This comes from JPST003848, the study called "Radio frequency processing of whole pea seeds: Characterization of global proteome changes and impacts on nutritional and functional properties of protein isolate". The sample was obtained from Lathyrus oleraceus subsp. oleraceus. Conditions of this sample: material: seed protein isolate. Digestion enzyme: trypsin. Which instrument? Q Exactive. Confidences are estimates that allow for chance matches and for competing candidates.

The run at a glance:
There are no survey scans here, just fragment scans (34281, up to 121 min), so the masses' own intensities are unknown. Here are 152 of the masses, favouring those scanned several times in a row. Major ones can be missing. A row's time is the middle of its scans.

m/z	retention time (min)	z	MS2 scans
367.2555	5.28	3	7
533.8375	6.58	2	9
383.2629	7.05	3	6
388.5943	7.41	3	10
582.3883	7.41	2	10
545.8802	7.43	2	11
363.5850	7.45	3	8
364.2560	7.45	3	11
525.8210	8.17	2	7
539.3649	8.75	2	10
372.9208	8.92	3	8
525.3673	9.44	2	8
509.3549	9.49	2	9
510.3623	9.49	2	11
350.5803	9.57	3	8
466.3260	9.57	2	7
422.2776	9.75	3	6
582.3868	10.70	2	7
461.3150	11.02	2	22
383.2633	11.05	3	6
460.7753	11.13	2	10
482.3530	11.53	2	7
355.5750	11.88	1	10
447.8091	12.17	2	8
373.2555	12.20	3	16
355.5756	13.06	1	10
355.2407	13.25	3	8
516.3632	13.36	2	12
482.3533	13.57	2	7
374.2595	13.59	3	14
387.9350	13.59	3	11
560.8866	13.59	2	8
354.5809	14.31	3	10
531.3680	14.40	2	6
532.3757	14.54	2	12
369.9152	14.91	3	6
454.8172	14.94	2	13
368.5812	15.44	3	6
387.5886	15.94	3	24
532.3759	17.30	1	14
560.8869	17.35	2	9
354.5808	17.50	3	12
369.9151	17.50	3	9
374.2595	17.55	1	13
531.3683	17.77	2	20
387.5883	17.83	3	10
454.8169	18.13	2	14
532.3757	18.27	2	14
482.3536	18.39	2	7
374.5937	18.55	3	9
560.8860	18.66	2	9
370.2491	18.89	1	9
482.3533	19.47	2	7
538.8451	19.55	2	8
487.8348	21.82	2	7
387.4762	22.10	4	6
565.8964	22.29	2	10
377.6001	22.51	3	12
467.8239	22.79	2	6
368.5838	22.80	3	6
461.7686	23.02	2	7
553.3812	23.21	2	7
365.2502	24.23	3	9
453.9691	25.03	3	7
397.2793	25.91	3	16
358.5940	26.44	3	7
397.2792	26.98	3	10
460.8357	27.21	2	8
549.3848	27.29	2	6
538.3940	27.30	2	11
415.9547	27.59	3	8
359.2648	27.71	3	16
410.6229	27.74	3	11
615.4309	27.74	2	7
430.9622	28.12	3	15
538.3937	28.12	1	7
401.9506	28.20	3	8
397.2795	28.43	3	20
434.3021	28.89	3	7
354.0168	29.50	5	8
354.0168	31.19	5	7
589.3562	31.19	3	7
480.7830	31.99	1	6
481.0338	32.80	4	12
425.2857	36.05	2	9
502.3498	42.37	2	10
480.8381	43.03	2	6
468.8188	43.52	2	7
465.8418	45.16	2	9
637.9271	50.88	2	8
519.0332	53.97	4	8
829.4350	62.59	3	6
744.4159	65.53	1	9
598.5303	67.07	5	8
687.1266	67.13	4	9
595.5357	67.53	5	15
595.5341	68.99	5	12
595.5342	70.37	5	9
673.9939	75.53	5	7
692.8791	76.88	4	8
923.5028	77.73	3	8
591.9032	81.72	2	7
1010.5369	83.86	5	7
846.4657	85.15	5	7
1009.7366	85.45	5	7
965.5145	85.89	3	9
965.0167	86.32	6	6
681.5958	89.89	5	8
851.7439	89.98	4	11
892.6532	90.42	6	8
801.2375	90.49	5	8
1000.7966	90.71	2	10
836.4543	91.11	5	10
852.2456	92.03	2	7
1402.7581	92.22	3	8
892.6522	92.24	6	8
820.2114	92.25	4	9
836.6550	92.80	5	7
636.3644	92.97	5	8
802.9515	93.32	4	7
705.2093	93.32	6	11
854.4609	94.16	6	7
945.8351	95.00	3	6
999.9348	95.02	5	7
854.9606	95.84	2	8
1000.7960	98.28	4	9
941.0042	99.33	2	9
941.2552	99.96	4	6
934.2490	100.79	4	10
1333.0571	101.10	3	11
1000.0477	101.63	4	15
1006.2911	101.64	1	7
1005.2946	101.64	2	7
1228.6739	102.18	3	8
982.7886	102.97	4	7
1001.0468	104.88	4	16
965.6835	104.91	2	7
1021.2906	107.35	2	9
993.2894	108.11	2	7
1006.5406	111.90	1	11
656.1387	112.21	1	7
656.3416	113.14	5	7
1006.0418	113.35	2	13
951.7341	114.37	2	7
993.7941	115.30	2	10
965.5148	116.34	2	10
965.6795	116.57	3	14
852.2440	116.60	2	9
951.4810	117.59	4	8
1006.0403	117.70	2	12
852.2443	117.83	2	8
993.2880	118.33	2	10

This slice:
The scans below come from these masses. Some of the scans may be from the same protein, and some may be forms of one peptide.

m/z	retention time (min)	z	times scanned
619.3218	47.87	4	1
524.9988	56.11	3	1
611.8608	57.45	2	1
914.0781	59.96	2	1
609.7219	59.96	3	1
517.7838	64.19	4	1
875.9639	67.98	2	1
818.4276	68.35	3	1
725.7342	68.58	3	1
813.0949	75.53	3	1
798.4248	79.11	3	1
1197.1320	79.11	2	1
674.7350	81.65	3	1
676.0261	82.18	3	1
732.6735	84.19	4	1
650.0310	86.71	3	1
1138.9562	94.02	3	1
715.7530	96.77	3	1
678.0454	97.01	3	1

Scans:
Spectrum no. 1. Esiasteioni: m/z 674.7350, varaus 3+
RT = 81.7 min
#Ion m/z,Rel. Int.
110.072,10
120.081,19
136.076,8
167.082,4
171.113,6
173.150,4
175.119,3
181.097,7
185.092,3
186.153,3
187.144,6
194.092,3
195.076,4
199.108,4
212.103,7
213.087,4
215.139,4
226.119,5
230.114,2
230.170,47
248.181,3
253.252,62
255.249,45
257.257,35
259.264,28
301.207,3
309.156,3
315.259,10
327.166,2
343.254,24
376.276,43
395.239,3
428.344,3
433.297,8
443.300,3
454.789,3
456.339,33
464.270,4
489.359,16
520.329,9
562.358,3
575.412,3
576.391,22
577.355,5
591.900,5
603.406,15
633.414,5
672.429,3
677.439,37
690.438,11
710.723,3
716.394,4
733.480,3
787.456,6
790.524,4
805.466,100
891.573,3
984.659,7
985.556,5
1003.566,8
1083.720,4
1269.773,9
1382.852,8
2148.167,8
Assignments: 376.28 -> y1, 489.36 -> y2, 576.39 -> y3, 677.44 -> y4, 790.52 -> y5, 891.57 -> y6, 343.25 -> b1, 456.34 -> b2, 603.41 -> b3, 690.44 -> b4, 805.47 -> b5, 1003.57 -> b7, 672.43 -> b4-H2O, 787.46 -> b5-H2O, 985.56 -> b7-H2O, 315.26 -> a1, 428.34 -> a2, 575.41 -> a3, 171.11 -> int PT-CO, 181.10 -> int PT-H2O, 185.09 -> int DP-CO, 187.14 -> int TL-CO, 199.11 -> int PT, 212.10 -> int TQ-H2O, 213.09 -> int DP, 215.14 -> int TL, 230.11 -> int TQ, 309.16 -> int PTQ-H2O, 327.17 -> int PTQ, 120.08 -> immonium F, 230.17 -> whole tag
Interpretation: [+229.1629]-LIFSDPTQTLTSLK[+229.1629]
Reliability: 99%
Other contenders: none found

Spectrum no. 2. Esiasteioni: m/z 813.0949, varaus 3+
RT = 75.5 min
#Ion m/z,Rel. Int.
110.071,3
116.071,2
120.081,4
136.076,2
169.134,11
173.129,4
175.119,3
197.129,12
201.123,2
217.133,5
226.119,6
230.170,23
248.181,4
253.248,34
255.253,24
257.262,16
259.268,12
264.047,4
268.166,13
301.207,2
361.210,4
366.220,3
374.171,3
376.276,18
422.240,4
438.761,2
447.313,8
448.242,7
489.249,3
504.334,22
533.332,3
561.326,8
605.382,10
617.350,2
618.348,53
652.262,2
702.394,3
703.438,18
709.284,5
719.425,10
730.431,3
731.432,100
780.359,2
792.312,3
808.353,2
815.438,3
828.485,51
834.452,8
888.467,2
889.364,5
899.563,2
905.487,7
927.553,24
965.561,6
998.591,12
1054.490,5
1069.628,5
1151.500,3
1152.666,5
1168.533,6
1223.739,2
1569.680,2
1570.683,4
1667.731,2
Assignments: 376.28 -> y1, 447.31 -> y2, 504.33 -> y3, 605.38 -> y4, 719.43 -> y5, 834.45 -> y6, 905.49 -> y7, 1054.49 -> y8, 1168.53 -> y9, 361.21 -> b1, 448.24 -> b2, 561.33 -> b3, 618.35 -> b4, 731.43 -> b5, 828.49 -> b6, 927.55 -> b7, 998.59 -> b8, 1069.63 -> b9, 702.39 -> y5-NH3, 888.47 -> y7-NH3, 1151.50 -> y9-NH3, 1152.67 -> b10-H2O, 533.33 -> a3, 703.44 -> a5, 899.56 -> a7, 169.13 -> int PV-CO, 173.13 -> int SL-CO, 197.13 -> int PV, 201.12 -> int SL, 264.05 -> int NC[+45.9877], 268.17 -> int GLP, 230.17 -> whole tag
Interpretation: [+229.1629]-MSLGLPVAATVNC[+45.9877]ADNTGAK[+229.1629]
Reliability: 90%
Other contenders: none found

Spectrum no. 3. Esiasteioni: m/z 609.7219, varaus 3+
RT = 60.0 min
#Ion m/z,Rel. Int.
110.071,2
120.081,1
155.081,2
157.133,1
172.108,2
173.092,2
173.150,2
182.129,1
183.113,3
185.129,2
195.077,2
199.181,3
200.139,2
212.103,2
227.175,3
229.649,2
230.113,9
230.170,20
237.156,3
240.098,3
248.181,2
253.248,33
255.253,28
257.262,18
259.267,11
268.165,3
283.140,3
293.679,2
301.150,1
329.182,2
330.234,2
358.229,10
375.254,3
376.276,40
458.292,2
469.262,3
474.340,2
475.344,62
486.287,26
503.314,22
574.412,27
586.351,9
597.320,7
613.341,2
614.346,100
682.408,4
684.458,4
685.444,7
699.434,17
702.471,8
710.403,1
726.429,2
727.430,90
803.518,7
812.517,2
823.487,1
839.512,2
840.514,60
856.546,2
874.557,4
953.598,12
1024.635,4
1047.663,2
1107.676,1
Assignments: 376.28 -> y1, 475.34 -> y2, 574.41 -> y3, 702.47 -> y4, 803.52 -> y5, 874.56 -> y6, 358.23 -> b1, 486.29 -> b2, 614.35 -> b3, 727.43 -> b4, 840.51 -> b5, 953.60 -> b6, 1024.64 -> b7, 684.46 -> y4-H2O, 685.44 -> y4-NH3, 856.55 -> y6-H2O, 469.26 -> b2-NH3, 597.32 -> b3-NH3, 710.40 -> b4-NH3, 823.49 -> b5-NH3, 1107.68 -> b8-H2O, 330.23 -> a1, 458.29 -> a2, 586.35 -> a3, 699.43 -> a4, 812.52 -> a5, 155.08 -> int AT-H2O, 157.13 -> int LA-CO, 173.09 -> int AT, 185.13 -> int LA, 199.18 -> int IL-CO, 212.10 -> int TQ-H2O, 227.18 -> int IL, 230.11 -> int TQ, 283.14 -> int ATQ-H2O, 301.15 -> int ATQ, 329.18 -> int TQV, 230.17 -> whole tag
Interpretation: [+229.1629]-QQQILLATQVVK[+229.1629]
Reliability: 99%
Other contenders: none found

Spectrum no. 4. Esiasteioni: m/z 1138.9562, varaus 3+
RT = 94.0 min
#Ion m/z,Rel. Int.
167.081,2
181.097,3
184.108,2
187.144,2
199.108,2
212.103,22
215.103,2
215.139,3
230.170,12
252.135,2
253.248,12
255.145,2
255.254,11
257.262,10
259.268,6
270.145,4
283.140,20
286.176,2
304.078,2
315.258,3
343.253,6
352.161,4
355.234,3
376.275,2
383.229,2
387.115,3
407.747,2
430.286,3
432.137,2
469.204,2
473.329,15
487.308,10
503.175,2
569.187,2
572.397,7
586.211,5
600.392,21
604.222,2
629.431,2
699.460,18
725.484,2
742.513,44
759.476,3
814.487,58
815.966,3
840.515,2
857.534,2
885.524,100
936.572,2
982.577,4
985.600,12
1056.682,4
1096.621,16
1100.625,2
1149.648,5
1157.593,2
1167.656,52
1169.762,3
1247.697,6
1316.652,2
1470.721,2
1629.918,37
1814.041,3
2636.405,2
Assignments: 376.28 -> y1, 473.33 -> y2, 629.43 -> y3, 742.51 -> y4, 857.53 -> y5, 985.60 -> y6, 1100.63 -> y7, 1247.70 -> y8, 1629.92 -> y12, 1814.04 -> y14, 343.25 -> b1, 430.29 -> b2, 487.31 -> b3, 600.39 -> b4, 699.46 -> b5, 814.49 -> b6, 885.52 -> b7, 982.58 -> b8, 1096.62 -> b9, 1167.66 -> b10, 1316.65 -> b11, 725.48 -> y4-NH3, 840.52 -> y5-NH3, 1149.65 -> b10-H2O, 1470.72 -> b13-H2O, 315.26 -> a1, 572.40 -> a4, 181.10 -> int PT-H2O, 184.11 -> int PN-CO, 187.14 -> int TL-CO, 199.11 -> int PT, 212.10 -> int PN, 215.10 -> int VD, 215.14 -> int TL, 252.14 -> int PTA-H2O, 270.15 -> int PTA, 283.14 -> int APN, 286.18 -> int ATL, 383.23 -> int AIPT, 432.14 -> int PNAC[+45.9877], 503.18 -> int PNAC[+45.9877]A, 604.22 -> int PNAC[+45.9877]AT, 230.17 -> whole tag
Interpretation: [+229.1629]-ISGIVDAPNAC[+45.9877]ATLAIPTAIFDQDIRPK[+229.1629]
Reliability: 90%
Other contenders: none found

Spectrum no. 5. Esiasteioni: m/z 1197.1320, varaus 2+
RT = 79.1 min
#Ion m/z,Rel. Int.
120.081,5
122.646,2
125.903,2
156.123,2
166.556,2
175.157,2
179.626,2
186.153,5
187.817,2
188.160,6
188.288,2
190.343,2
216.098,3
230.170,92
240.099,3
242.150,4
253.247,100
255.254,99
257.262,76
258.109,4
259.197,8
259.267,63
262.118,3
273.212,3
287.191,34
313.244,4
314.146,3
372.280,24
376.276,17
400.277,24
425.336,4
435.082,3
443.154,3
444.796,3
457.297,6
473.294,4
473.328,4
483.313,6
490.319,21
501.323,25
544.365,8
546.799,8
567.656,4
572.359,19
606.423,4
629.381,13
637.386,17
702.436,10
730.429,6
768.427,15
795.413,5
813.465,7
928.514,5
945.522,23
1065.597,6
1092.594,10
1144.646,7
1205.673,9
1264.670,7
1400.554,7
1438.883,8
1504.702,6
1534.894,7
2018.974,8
Assignments: 376.28 -> y1, 490.32 -> y2, 637.39 -> y3, 768.43 -> y4, 287.19 -> b1, 400.28 -> b2, 501.32 -> b3, 572.36 -> b4, 629.38 -> b5, 730.43 -> b6, 945.52 -> b8, 1092.59 -> b9, 1205.67 -> b10, 473.29 -> y2-NH3, 483.31 -> b3-H2O, 813.47 -> b7-H2O, 259.20 -> a1, 372.28 -> a2, 473.33 -> a3, 544.37 -> a4, 702.44 -> a6, 120.08 -> immonium F, 230.17 -> whole tag
Interpretation: [+229.1629]-GITAGTTNFLQEYMFNK[+229.1629]
Reliability: 99%
Other contenders: none found

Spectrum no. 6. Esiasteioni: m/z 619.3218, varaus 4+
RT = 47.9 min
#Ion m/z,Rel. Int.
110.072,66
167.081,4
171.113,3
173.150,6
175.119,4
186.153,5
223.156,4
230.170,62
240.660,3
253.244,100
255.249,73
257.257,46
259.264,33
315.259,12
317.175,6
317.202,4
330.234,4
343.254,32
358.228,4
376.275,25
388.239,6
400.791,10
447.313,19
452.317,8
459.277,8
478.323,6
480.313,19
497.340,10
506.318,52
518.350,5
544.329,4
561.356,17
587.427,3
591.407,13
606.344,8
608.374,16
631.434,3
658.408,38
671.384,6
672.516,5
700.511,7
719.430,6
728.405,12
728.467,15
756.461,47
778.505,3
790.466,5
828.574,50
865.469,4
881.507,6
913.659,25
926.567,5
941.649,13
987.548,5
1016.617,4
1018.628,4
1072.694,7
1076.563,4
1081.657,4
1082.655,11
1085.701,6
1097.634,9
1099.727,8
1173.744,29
Assignments: 175.12 -> y1, 671.38 -> y6, 728.41 -> y7, 865.47 -> y8, 1076.56 -> y10, 343.25 -> b1, 480.31 -> b2, 240.66 -> b2++, 608.37 -> b3, 315.26 -> a1, 452.32 -> a2, 110.07 -> immonium H, 230.17 -> whole tag
Interpretation: [+229.1629]-LHQMGLDWSTPNHGPIQSAR
Reliability: 90%
Other contenders: none found

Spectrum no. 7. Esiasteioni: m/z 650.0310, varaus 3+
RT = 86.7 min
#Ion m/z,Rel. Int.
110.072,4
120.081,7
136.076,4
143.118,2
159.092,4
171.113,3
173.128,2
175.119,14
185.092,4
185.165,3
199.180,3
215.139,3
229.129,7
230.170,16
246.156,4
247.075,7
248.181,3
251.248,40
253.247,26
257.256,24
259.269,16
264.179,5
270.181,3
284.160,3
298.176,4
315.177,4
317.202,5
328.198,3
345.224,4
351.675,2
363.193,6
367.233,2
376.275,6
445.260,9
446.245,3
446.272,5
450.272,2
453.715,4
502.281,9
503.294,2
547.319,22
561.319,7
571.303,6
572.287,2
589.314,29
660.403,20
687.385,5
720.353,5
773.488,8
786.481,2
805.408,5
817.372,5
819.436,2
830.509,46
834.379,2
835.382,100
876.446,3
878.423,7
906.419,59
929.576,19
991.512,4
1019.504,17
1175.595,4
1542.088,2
Assignments: 175.12 -> y1, 246.16 -> y2, 345.22 -> y3, 446.27 -> y4, 547.32 -> y5, 660.40 -> y6, 773.49 -> y7, 830.51 -> y8, 929.58 -> y9, 317.20 -> b1, 445.26 -> b2, 502.28 -> b3, 589.31 -> b4, 720.35 -> b5, 835.38 -> b6, 906.42 -> b7, 1019.50 -> b8, 1175.60 -> b10, 229.13 -> y2-NH3, 328.20 -> y3-NH3, 571.30 -> b4-H2O, 572.29 -> b4-NH3, 817.37 -> b6-H2O, 561.32 -> a4, 878.42 -> a7, 991.51 -> a8, 143.12 -> int GL-CO, 171.11 -> int GL, 215.14 -> int IT, 247.08 -> int MD, 270.18 -> int LVG, 230.17 -> whole tag
Interpretation: [+229.1629]-SQGSMDALVGLITTVAR
Reliability: 99%
Other contenders: none found

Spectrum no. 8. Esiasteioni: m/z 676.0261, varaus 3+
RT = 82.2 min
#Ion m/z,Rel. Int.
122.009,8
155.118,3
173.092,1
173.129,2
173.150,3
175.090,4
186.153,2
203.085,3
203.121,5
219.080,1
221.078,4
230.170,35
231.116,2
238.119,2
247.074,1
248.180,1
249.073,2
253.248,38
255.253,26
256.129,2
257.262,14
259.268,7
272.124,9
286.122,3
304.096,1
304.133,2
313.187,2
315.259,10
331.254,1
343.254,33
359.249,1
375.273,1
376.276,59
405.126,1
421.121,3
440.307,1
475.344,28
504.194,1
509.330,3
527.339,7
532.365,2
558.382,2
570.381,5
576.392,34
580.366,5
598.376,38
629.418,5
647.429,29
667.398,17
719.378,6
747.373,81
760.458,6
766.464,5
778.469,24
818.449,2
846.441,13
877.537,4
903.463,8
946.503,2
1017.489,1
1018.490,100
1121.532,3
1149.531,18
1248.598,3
Assignments: 376.28 -> y1, 475.34 -> y2, 576.39 -> y3, 647.43 -> y4, 778.47 -> y5, 877.54 -> y6, 343.25 -> b1, 440.31 -> b2, 527.34 -> b3, 598.38 -> b4, 747.37 -> b5, 846.44 -> b6, 903.46 -> b7, 1018.49 -> b8, 1149.53 -> b9, 1248.60 -> b10, 359.25 -> y1-NH3, 558.38 -> y3-H2O, 629.42 -> y4-H2O, 760.46 -> y5-H2O, 509.33 -> b3-H2O, 580.37 -> b4-H2O, 315.26 -> a1, 570.38 -> a4, 719.38 -> a5, 818.45 -> a6, 1121.53 -> a9, 173.09 -> int AT, 175.09 -> int MA-CO, 203.09 -> int MA, 203.12 -> int MV-CO, 219.08 -> int DM-CO, 221.08 -> int C[+45.9877]V-CO, 231.12 -> int MV, 238.12 -> int PSA-H2O, 247.07 -> int DM, 249.07 -> int C[+45.9877]V, 256.13 -> int PSA, 272.12 -> int VGD, 286.12 -> int MAT-H2O, 304.10 -> int GDM, 304.13 -> int MAT, 405.13 -> int PSAC[+45.9877], 421.12 -> int C[+45.9877]VGD, 504.19 -> int PSAC[+45.9877]V, 230.17 -> whole tag
Interpretation: [+229.1629]-LPSAC[+45.9877]VGDMVMATVK[+229.1629]
Reliability: 90%
Other contenders: none found

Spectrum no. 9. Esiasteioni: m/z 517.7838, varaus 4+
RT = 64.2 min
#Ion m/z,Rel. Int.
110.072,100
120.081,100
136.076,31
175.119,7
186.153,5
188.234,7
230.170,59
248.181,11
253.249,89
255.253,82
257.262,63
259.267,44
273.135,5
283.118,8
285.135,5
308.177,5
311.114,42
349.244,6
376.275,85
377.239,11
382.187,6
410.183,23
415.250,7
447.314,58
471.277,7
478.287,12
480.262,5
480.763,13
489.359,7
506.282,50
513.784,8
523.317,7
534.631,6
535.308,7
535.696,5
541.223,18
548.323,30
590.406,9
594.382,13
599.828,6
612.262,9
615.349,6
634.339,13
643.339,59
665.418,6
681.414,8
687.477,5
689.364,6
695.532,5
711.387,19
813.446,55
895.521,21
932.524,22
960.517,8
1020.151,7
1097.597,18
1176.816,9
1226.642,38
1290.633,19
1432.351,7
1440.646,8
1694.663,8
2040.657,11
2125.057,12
Assignments: 376.28 -> y1, 548.32 -> y3, 711.39 -> y4, 377.24 -> b1, 506.28 -> b2, 643.34 -> b3, 813.45 -> b5, 960.52 -> b6, 480.76 -> b6++, 349.24 -> a1, 478.29 -> a2, 615.35 -> a3, 932.52 -> a6, 285.14 -> int FH, 110.07 -> immonium H, 120.08 -> immonium F, 136.08 -> immonium Y, 230.17 -> whole tag
Interpretation: [+229.1629]-FEHLGFLFHYGDK[+229.1629]
Reliability: 99%
Other contenders: none found

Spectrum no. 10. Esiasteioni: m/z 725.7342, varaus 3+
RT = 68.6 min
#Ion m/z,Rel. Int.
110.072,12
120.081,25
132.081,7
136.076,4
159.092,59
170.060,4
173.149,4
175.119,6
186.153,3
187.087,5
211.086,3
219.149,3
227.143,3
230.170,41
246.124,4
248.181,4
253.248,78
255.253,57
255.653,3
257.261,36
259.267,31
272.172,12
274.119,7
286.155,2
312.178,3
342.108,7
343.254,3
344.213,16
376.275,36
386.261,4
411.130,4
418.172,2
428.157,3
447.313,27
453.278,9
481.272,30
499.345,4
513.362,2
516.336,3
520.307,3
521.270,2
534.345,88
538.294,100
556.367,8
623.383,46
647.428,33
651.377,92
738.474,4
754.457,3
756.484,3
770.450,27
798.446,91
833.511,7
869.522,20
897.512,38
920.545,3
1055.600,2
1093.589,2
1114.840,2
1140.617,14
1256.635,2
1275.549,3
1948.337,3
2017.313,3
Assignments: 376.28 -> y1, 447.31 -> y2, 534.35 -> y3, 647.43 -> y4, 833.51 -> y5, 920.55 -> y6, 344.21 -> b1, 481.27 -> b2, 538.29 -> b3, 651.38 -> b4, 798.45 -> b5, 897.51 -> b6, 1140.62 -> b8, 516.34 -> y3-H2O, 521.27 -> b3-NH3, 453.28 -> a2, 623.38 -> a4, 770.45 -> a5, 869.52 -> a6, 246.12 -> int SW-CO, 274.12 -> int SW, 286.16 -> int VW, 110.07 -> immonium H, 120.08 -> immonium F, 159.09 -> immonium W, 230.17 -> whole tag
Interpretation: [+229.1629]-NHGIFVWGDSWISAK[+229.1629]
Reliability: 99%
Other contenders: none found

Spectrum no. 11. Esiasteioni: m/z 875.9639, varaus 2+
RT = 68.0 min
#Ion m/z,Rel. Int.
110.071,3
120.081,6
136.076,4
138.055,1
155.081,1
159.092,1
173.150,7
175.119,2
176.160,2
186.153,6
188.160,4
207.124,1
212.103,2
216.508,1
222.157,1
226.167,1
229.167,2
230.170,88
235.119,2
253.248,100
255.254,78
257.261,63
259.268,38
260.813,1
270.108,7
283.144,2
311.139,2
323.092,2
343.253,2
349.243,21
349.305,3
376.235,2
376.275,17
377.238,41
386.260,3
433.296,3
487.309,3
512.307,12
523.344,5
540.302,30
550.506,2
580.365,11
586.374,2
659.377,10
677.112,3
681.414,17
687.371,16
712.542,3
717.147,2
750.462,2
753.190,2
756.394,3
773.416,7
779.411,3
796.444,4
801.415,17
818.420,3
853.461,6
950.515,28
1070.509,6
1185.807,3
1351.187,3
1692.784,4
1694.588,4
Assignments: 376.28 -> y1, 523.34 -> y2, 580.37 -> y3, 681.41 -> y4, 796.44 -> y5, 853.46 -> y6, 950.52 -> y7, 377.24 -> b1, 540.30 -> b2, 687.37 -> b3, 801.42 -> b4, 1070.51 -> b7, 779.41 -> y5-NH3, 349.24 -> a1, 512.31 -> a2, 659.38 -> a3, 773.42 -> a4, 270.11 -> int PGD, 120.08 -> immonium F, 136.08 -> immonium Y, 230.17 -> whole tag
Interpretation: [+229.1629]-FYFNPGDTGFK[+229.1629]
Reliability: 99%
Other contenders: none found

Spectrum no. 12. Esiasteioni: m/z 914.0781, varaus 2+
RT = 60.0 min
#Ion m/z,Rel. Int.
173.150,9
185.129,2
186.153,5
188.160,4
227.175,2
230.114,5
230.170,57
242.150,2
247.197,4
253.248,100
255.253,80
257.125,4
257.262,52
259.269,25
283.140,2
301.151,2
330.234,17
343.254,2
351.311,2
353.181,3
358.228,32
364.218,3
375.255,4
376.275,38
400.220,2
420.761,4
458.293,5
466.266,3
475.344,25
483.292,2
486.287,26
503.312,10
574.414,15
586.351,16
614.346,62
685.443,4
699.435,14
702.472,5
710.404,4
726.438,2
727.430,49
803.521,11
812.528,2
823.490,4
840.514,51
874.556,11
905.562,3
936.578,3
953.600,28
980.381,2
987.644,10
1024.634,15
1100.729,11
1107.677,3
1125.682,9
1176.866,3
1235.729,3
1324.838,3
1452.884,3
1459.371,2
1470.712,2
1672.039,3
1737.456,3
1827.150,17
The same neutral mass as scan 3, at another charge and at about the same time. Recurring here: scan 3's b6, b7, y1, y2, y3, y4, y5 and y6.
Assignments: 376.28 -> y1, 475.34 -> y2, 574.41 -> y3, 702.47 -> y4, 803.52 -> y5, 874.56 -> y6, 987.64 -> y7, 1100.73 -> y8, 358.23 -> b1, 486.29 -> b2, 614.35 -> b3, 727.43 -> b4, 840.51 -> b5, 953.60 -> b6, 1024.63 -> b7, 1125.68 -> b8, 685.44 -> y4-NH3, 1324.84 -> y10-NH3, 710.40 -> b4-NH3, 823.49 -> b5-NH3, 936.58 -> b6-NH3, 1107.68 -> b8-H2O, 1235.73 -> b9-H2O, 330.23 -> a1, 458.29 -> a2, 586.35 -> a3, 699.44 -> a4, 905.56 -> parent-NH3++, 1827.15 -> parent, 185.13 -> int LA, 227.18 -> int IL, 230.11 -> int TQ, 242.15 -> int QI, 257.13 -> int QQ, 283.14 -> int ATQ-H2O, 301.15 -> int ATQ, 400.22 -> int ATQV, 483.29 -> int QQIL, 230.17 -> whole tag
Interpretation: [+229.1629]-QQQILLATQVVK[+229.1629]
Reliability: 99%
Other contenders: none found

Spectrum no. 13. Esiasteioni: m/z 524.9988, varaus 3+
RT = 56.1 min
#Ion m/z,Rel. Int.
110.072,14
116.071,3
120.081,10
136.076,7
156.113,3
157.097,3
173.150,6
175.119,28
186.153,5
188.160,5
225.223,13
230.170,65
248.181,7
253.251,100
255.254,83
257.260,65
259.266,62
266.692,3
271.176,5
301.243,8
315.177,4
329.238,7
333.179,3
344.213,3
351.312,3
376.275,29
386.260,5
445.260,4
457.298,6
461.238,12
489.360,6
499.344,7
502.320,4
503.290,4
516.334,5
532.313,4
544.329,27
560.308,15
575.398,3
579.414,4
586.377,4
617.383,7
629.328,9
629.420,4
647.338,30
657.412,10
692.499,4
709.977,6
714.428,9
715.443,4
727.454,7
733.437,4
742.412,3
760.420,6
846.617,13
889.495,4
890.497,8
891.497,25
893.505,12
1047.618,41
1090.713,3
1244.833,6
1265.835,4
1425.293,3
Assignments: 376.28 -> y1, 489.36 -> y2, 329.24 -> b1, 499.34 -> b3, 586.38 -> b4, 733.44 -> b5, 301.24 -> a1, 110.07 -> immonium H, 120.08 -> immonium F, 230.17 -> whole tag
Interpretation: [+229.1629]-VAVSFTHIIK[+229.1629]
Reliability: 90%
Other contenders: none found

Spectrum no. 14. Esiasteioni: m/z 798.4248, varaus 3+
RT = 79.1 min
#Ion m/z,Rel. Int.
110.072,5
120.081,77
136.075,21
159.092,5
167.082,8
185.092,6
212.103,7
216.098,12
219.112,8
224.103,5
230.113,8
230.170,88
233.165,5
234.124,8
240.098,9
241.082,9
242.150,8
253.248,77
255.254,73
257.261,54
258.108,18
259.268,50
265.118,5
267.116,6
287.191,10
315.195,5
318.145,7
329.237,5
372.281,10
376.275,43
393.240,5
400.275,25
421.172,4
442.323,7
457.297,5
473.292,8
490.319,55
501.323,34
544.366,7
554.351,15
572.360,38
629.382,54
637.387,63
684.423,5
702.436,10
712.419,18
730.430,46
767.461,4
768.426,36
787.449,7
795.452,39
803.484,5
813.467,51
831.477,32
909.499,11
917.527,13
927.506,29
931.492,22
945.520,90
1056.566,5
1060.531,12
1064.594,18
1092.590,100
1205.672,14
The same neutral mass as scan 5, in a different charge state and at about the same time. Recurring here: scan 5's b6, b8, b9, b10, y1, y2, y3 and y4.
Assignments: 376.28 -> y1, 490.32 -> y2, 637.39 -> y3, 768.43 -> y4, 931.49 -> y5, 1060.53 -> y6, 287.19 -> b1, 400.28 -> b2, 501.32 -> b3, 572.36 -> b4, 629.38 -> b5, 730.43 -> b6, 831.48 -> b7, 945.52 -> b8, 1092.59 -> b9, 1205.67 -> b10, 473.29 -> y2-NH3, 554.35 -> b4-H2O, 712.42 -> b6-H2O, 813.47 -> b7-H2O, 927.51 -> b8-H2O, 372.28 -> a2, 544.37 -> a4, 702.44 -> a6, 803.48 -> a7, 917.53 -> a8, 1064.59 -> a9, 212.10 -> int TAG-H2O, 216.10 -> int TN, 230.11 -> int TAG, 240.10 -> int QE-H2O, 242.15 -> int LQ, 258.11 -> int QE, 421.17 -> int QEY, 120.08 -> immonium F, 136.08 -> immonium Y, 230.17 -> whole tag
Interpretation: [+229.1629]-GITAGTTNFLQEYMFNK[+229.1629]
Reliability: 99%
Other contenders: none found

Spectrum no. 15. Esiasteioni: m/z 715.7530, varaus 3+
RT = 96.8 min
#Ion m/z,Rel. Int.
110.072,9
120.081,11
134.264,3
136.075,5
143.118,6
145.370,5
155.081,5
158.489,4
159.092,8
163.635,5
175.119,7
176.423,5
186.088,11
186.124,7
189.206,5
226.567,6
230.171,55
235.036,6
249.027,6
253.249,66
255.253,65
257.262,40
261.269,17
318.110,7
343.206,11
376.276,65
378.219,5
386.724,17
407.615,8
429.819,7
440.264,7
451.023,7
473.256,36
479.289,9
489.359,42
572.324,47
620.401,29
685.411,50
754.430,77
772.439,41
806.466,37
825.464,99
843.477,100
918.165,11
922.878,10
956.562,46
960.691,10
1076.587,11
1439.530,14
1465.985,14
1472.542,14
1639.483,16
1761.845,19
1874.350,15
Assignments: 376.28 -> y1, 489.36 -> y2, 620.40 -> y3, 806.47 -> y5, 473.26 -> b2, 572.32 -> b3, 685.41 -> b4, 772.44 -> b5, 843.48 -> b6, 956.56 -> b7, 754.43 -> b5-H2O, 825.46 -> b6-H2O, 186.09 -> int AN, 318.11 -> int DAM, 230.17 -> whole tag
Interpretation: [+229.1629]-NEVISAIVANVDAMIK[+229.1629]
Reliability: 99%
Other contenders: none found

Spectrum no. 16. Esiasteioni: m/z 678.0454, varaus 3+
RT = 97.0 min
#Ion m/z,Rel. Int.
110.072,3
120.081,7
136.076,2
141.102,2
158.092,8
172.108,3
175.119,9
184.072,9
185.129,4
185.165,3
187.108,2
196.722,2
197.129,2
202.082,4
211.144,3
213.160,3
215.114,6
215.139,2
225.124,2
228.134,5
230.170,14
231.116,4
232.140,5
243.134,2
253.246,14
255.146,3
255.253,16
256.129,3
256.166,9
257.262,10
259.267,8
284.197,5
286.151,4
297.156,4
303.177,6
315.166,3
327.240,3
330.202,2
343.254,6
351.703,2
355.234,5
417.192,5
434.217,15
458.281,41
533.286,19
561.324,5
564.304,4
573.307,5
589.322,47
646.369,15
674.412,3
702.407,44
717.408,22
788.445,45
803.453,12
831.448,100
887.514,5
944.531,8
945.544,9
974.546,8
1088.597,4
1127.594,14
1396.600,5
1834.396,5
Assignments: 175.12 -> y1, 232.14 -> y2, 303.18 -> y3, 434.22 -> y4, 533.29 -> y5, 646.37 -> y6, 717.41 -> y7, 788.45 -> y8, 887.51 -> y9, 974.55 -> y10, 1088.60 -> y11, 343.25 -> b1, 458.28 -> b2, 589.32 -> b3, 702.41 -> b4, 831.45 -> b5, 944.53 -> b6, 158.09 -> y1-NH3, 215.11 -> y2-NH3, 286.15 -> y3-NH3, 417.19 -> y4-NH3, 1127.59 -> b8-H2O, 561.32 -> a3, 674.41 -> a4, 803.45 -> a5, 184.07 -> int NS-H2O, 185.13 -> int AL, 185.17 -> int LV-CO, 187.11 -> int SV, 202.08 -> int NS, 213.16 -> int LV, 215.14 -> int LE-CO, 225.12 -> int LE-H2O, 228.13 -> int IN, 231.12 -> int VM, 243.13 -> int LE, 256.17 -> int AAL, 284.20 -> int ALV, 297.16 -> int INS-H2O, 315.17 -> int INS, 355.23 -> int VAAL, 230.17 -> whole tag
Interpretation: [+229.1629]-IDMLEINSVAALVMAGR
Reliability: 99%
Other contenders: none found

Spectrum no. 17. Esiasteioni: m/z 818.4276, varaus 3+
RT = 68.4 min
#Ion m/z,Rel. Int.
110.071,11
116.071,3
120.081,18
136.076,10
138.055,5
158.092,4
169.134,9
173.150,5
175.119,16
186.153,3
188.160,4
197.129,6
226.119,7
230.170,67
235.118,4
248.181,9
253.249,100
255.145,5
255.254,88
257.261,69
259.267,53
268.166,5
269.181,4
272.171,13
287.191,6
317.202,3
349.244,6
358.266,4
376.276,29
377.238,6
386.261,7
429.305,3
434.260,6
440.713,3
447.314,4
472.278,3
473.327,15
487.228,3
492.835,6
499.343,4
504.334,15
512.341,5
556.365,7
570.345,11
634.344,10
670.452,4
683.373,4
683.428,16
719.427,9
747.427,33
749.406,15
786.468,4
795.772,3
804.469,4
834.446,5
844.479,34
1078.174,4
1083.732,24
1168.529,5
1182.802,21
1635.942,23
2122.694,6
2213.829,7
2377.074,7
Compared with scan 2, this peptide measures about 16.00 Da heavier. Shared peaks include scan 2's y1, y2, y3, y5, y6 and y9. Shifted by that mass: scan 2's b4 to 634.34, b5 to 747.43, b6 to 844.48.
Assignments: 376.28 -> y1, 447.31 -> y2, 504.33 -> y3, 719.43 -> y5, 834.45 -> y6, 1168.53 -> y9, 634.34 -> b4, 747.43 -> b5, 844.48 -> b6, 358.27 -> y1-H2O, 429.31 -> y2-H2O, 570.35 -> b4-CH4SO, 683.43 -> b5-CH4SO, 230.17 -> whole tag
Interpretation: [+229.1629]-M[+15.9949]SLGLPVAATVNC[+45.9877]ADNTGAK[+229.1629]
Reliability: 90%
Other contenders: none found

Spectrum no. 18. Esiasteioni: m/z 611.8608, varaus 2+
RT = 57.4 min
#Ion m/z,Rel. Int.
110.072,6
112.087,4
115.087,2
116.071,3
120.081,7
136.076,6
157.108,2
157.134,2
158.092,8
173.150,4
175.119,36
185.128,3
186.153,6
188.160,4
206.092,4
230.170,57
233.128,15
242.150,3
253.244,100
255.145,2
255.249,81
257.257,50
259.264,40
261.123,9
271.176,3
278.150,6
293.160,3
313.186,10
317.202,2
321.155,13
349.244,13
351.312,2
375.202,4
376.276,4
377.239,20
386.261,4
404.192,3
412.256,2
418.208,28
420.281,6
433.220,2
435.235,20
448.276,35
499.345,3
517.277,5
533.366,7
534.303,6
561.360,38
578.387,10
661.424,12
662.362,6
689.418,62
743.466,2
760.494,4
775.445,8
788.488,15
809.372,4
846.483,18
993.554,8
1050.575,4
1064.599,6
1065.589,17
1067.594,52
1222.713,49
Assignments: 175.12 -> y1, 435.24 -> y3, 534.30 -> y4, 662.36 -> y5, 775.45 -> y6, 846.48 -> y7, 377.24 -> b1, 448.28 -> b2, 561.36 -> b3, 689.42 -> b4, 788.49 -> b5, 157.11 -> y1-H2O, 158.09 -> y1-NH3, 321.16 -> y2-NH3, 418.21 -> y3-NH3, 517.28 -> y4-NH3, 349.24 -> a1, 420.28 -> a2, 533.37 -> a3, 661.42 -> a4, 760.49 -> a5, 1222.71 -> parent, 313.19 -> int ALQ, 412.26 -> int ALQV, 112.09 -> immonium R-NH3, 120.08 -> immonium F, 136.08 -> immonium Y, 230.17 -> whole tag
Interpretation: [+229.1629]-FALQVPYR
Reliability: 99%
Other contenders: none found

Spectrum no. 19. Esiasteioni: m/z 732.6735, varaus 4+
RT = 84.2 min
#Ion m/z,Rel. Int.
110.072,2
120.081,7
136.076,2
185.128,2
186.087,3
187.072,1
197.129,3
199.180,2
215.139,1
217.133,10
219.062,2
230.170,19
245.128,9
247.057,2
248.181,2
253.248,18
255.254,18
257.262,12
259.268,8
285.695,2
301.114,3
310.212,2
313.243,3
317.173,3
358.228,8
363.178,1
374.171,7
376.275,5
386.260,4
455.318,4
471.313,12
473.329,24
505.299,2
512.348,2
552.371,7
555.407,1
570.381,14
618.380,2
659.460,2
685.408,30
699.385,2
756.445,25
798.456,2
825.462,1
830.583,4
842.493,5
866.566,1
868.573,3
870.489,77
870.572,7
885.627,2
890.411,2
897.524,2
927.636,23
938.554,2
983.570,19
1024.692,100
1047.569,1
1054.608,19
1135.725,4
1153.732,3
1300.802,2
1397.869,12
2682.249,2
Assignments: 376.28 -> y1, 473.33 -> y2, 830.58 -> y3, 927.64 -> y4, 1024.69 -> y5, 1153.73 -> y6, 1300.80 -> y7, 358.23 -> b1, 471.31 -> b2, 570.38 -> b3, 685.41 -> b4, 756.45 -> b5, 870.49 -> b6, 983.57 -> b7, 1054.61 -> b8, 455.32 -> y2-H2O, 1135.73 -> y6-H2O, 552.37 -> b3-H2O, 842.49 -> a6, 185.13 -> int IA, 186.09 -> int AN, 187.07 -> int DA, 197.13 -> int LT-H2O, 215.14 -> int LT, 217.13 -> int PF-CO, 219.06 -> int C[+45.9877]P-CO, 245.13 -> int PF, 247.06 -> int C[+45.9877]P, 301.11 -> int DAN, 374.17 -> int PFE, 120.08 -> immonium F, 230.17 -> whole tag
Interpretation: [+229.1629]-QIVDANIAILTC[+45.9877]PFEPPK[+229.1629]PK[+229.1629]
Reliability: 90%
Other contenders: none found

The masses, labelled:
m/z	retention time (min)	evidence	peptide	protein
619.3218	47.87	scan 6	[+229.1629]-LHQMGLDWSTPNHGPIQSAR	Class II aldolase/adducin N-terminal domain-containing protein (A0A9D4X1G3)
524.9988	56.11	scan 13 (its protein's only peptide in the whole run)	[+229.1629]-VAVSFTHIIK[+229.1629]	Glycerol-3-phosphate O-acyltransferase 2 (A0A9D5APF7) (rests on one peptide)
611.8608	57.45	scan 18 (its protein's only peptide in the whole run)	[+229.1629]-FALQVPYR	AB hydrolase-1 domain-containing protein (A0A9D4X193) (rests on one peptide)
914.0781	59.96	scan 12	[+229.1629]-QQQILLATQVVK[+229.1629]	T-complex protein 1 subunit epsilon (A0A9D4WQZ2)
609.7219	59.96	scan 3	[+229.1629]-QQQILLATQVVK[+229.1629]	T-complex protein 1 subunit epsilon (A0A9D4WQZ2)
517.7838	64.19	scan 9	[+229.1629]-FEHLGFLFHYGDK[+229.1629]	TBCC domain-containing protein 1 (A0A9D5B257)
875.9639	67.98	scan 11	[+229.1629]-FYFNPGDTGFK[+229.1629]	a variant or close relative of N-carbamoylputrescine amidase (A0A9D5BNQ5)
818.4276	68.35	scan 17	[+229.1629]-M[+15.9949]SLGLPVAATVNC[+45.9877]ADNTGAK[+229.1629]	60S ribosomal protein L23A (A0A9D4W3X7)
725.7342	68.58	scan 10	[+229.1629]-NHGIFVWGDSWISAK[+229.1629]	Class II aldolase/adducin N-terminal domain-containing protein (A0A9D4X1G3)
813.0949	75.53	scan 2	[+229.1629]-MSLGLPVAATVNC[+45.9877]ADNTGAK[+229.1629]	60S ribosomal protein L23A (A0A9D4W3X7)
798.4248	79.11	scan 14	[+229.1629]-GITAGTTNFLQEYMFNK[+229.1629]	Mitochondrial glycoprotein (A0A9D4XZC5)
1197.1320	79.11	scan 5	[+229.1629]-GITAGTTNFLQEYMFNK[+229.1629]	Mitochondrial glycoprotein (A0A9D4XZC5)
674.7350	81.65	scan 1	[+229.1629]-LIFSDPTQTLTSLK[+229.1629]	TBCC domain-containing protein 1 (A0A9D5B257)
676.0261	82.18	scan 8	[+229.1629]-LPSAC[+45.9877]VGDMVMATVK[+229.1629]	60S ribosomal protein L23A (A0A9D4W3X7)
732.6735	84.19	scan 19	[+229.1629]-QIVDANIAILTC[+45.9877]PFEPPK[+229.1629]PK[+229.1629]	T-complex protein 1 subunit epsilon (A0A9D4WQZ2)
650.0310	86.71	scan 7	[+229.1629]-SQGSMDALVGLITTVAR	Signal recognition particle subunit SRP72 (A0A9D4VM97)
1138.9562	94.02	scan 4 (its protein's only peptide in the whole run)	[+229.1629]-ISGIVDAPNAC[+45.9877]ATLAIPTAIFDQDIRPK[+229.1629]	Formamidase (A0A9D4XB55) (rests on one peptide)
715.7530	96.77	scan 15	[+229.1629]-NEVISAIVANVDAMIK[+229.1629]	Class II aldolase/adducin N-terminal domain-containing protein (A0A9D4X1G3)
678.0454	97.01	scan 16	[+229.1629]-IDMLEINSVAALVMAGR	Signal recognition particle subunit SRP72 (A0A9D4VM97)

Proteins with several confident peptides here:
- Scans 1 and 9: 2 peptides of TBCC domain-containing protein 1 (KIW84_032380, A0A9D5B257). These scans cover residues 59-72 and 223-235 of its 574 residues.
- Scans 2, 8 and 17: 2 peptides of 60S ribosomal protein L23A (KIW84_031938, A0A9D4W3X7). These scans cover residues 16-35 and 52-66 of its 140 residues.
- Scans 3, 12 and 19: 2 peptides of T-complex protein 1 subunit epsilon (KIW84_052782, A0A9D4WQZ2). These scans cover residues 238-257 and 510-521 of its 535 residues.
- Scans 6, 10 and 15: 3 peptides of Class II aldolase/adducin N-terminal domain-containing protein (KIW84_056792, A0A9D4X1G3). These scans cover residues 210-224, 240-259 and 360-375 of its 527 residues.
- Scans 7 and 16: 2 peptides of Signal recognition particle subunit SRP72 (KIW84_072006, A0A9D4VM97). These scans cover residues 144-160 and 487-503 of its 669 residues.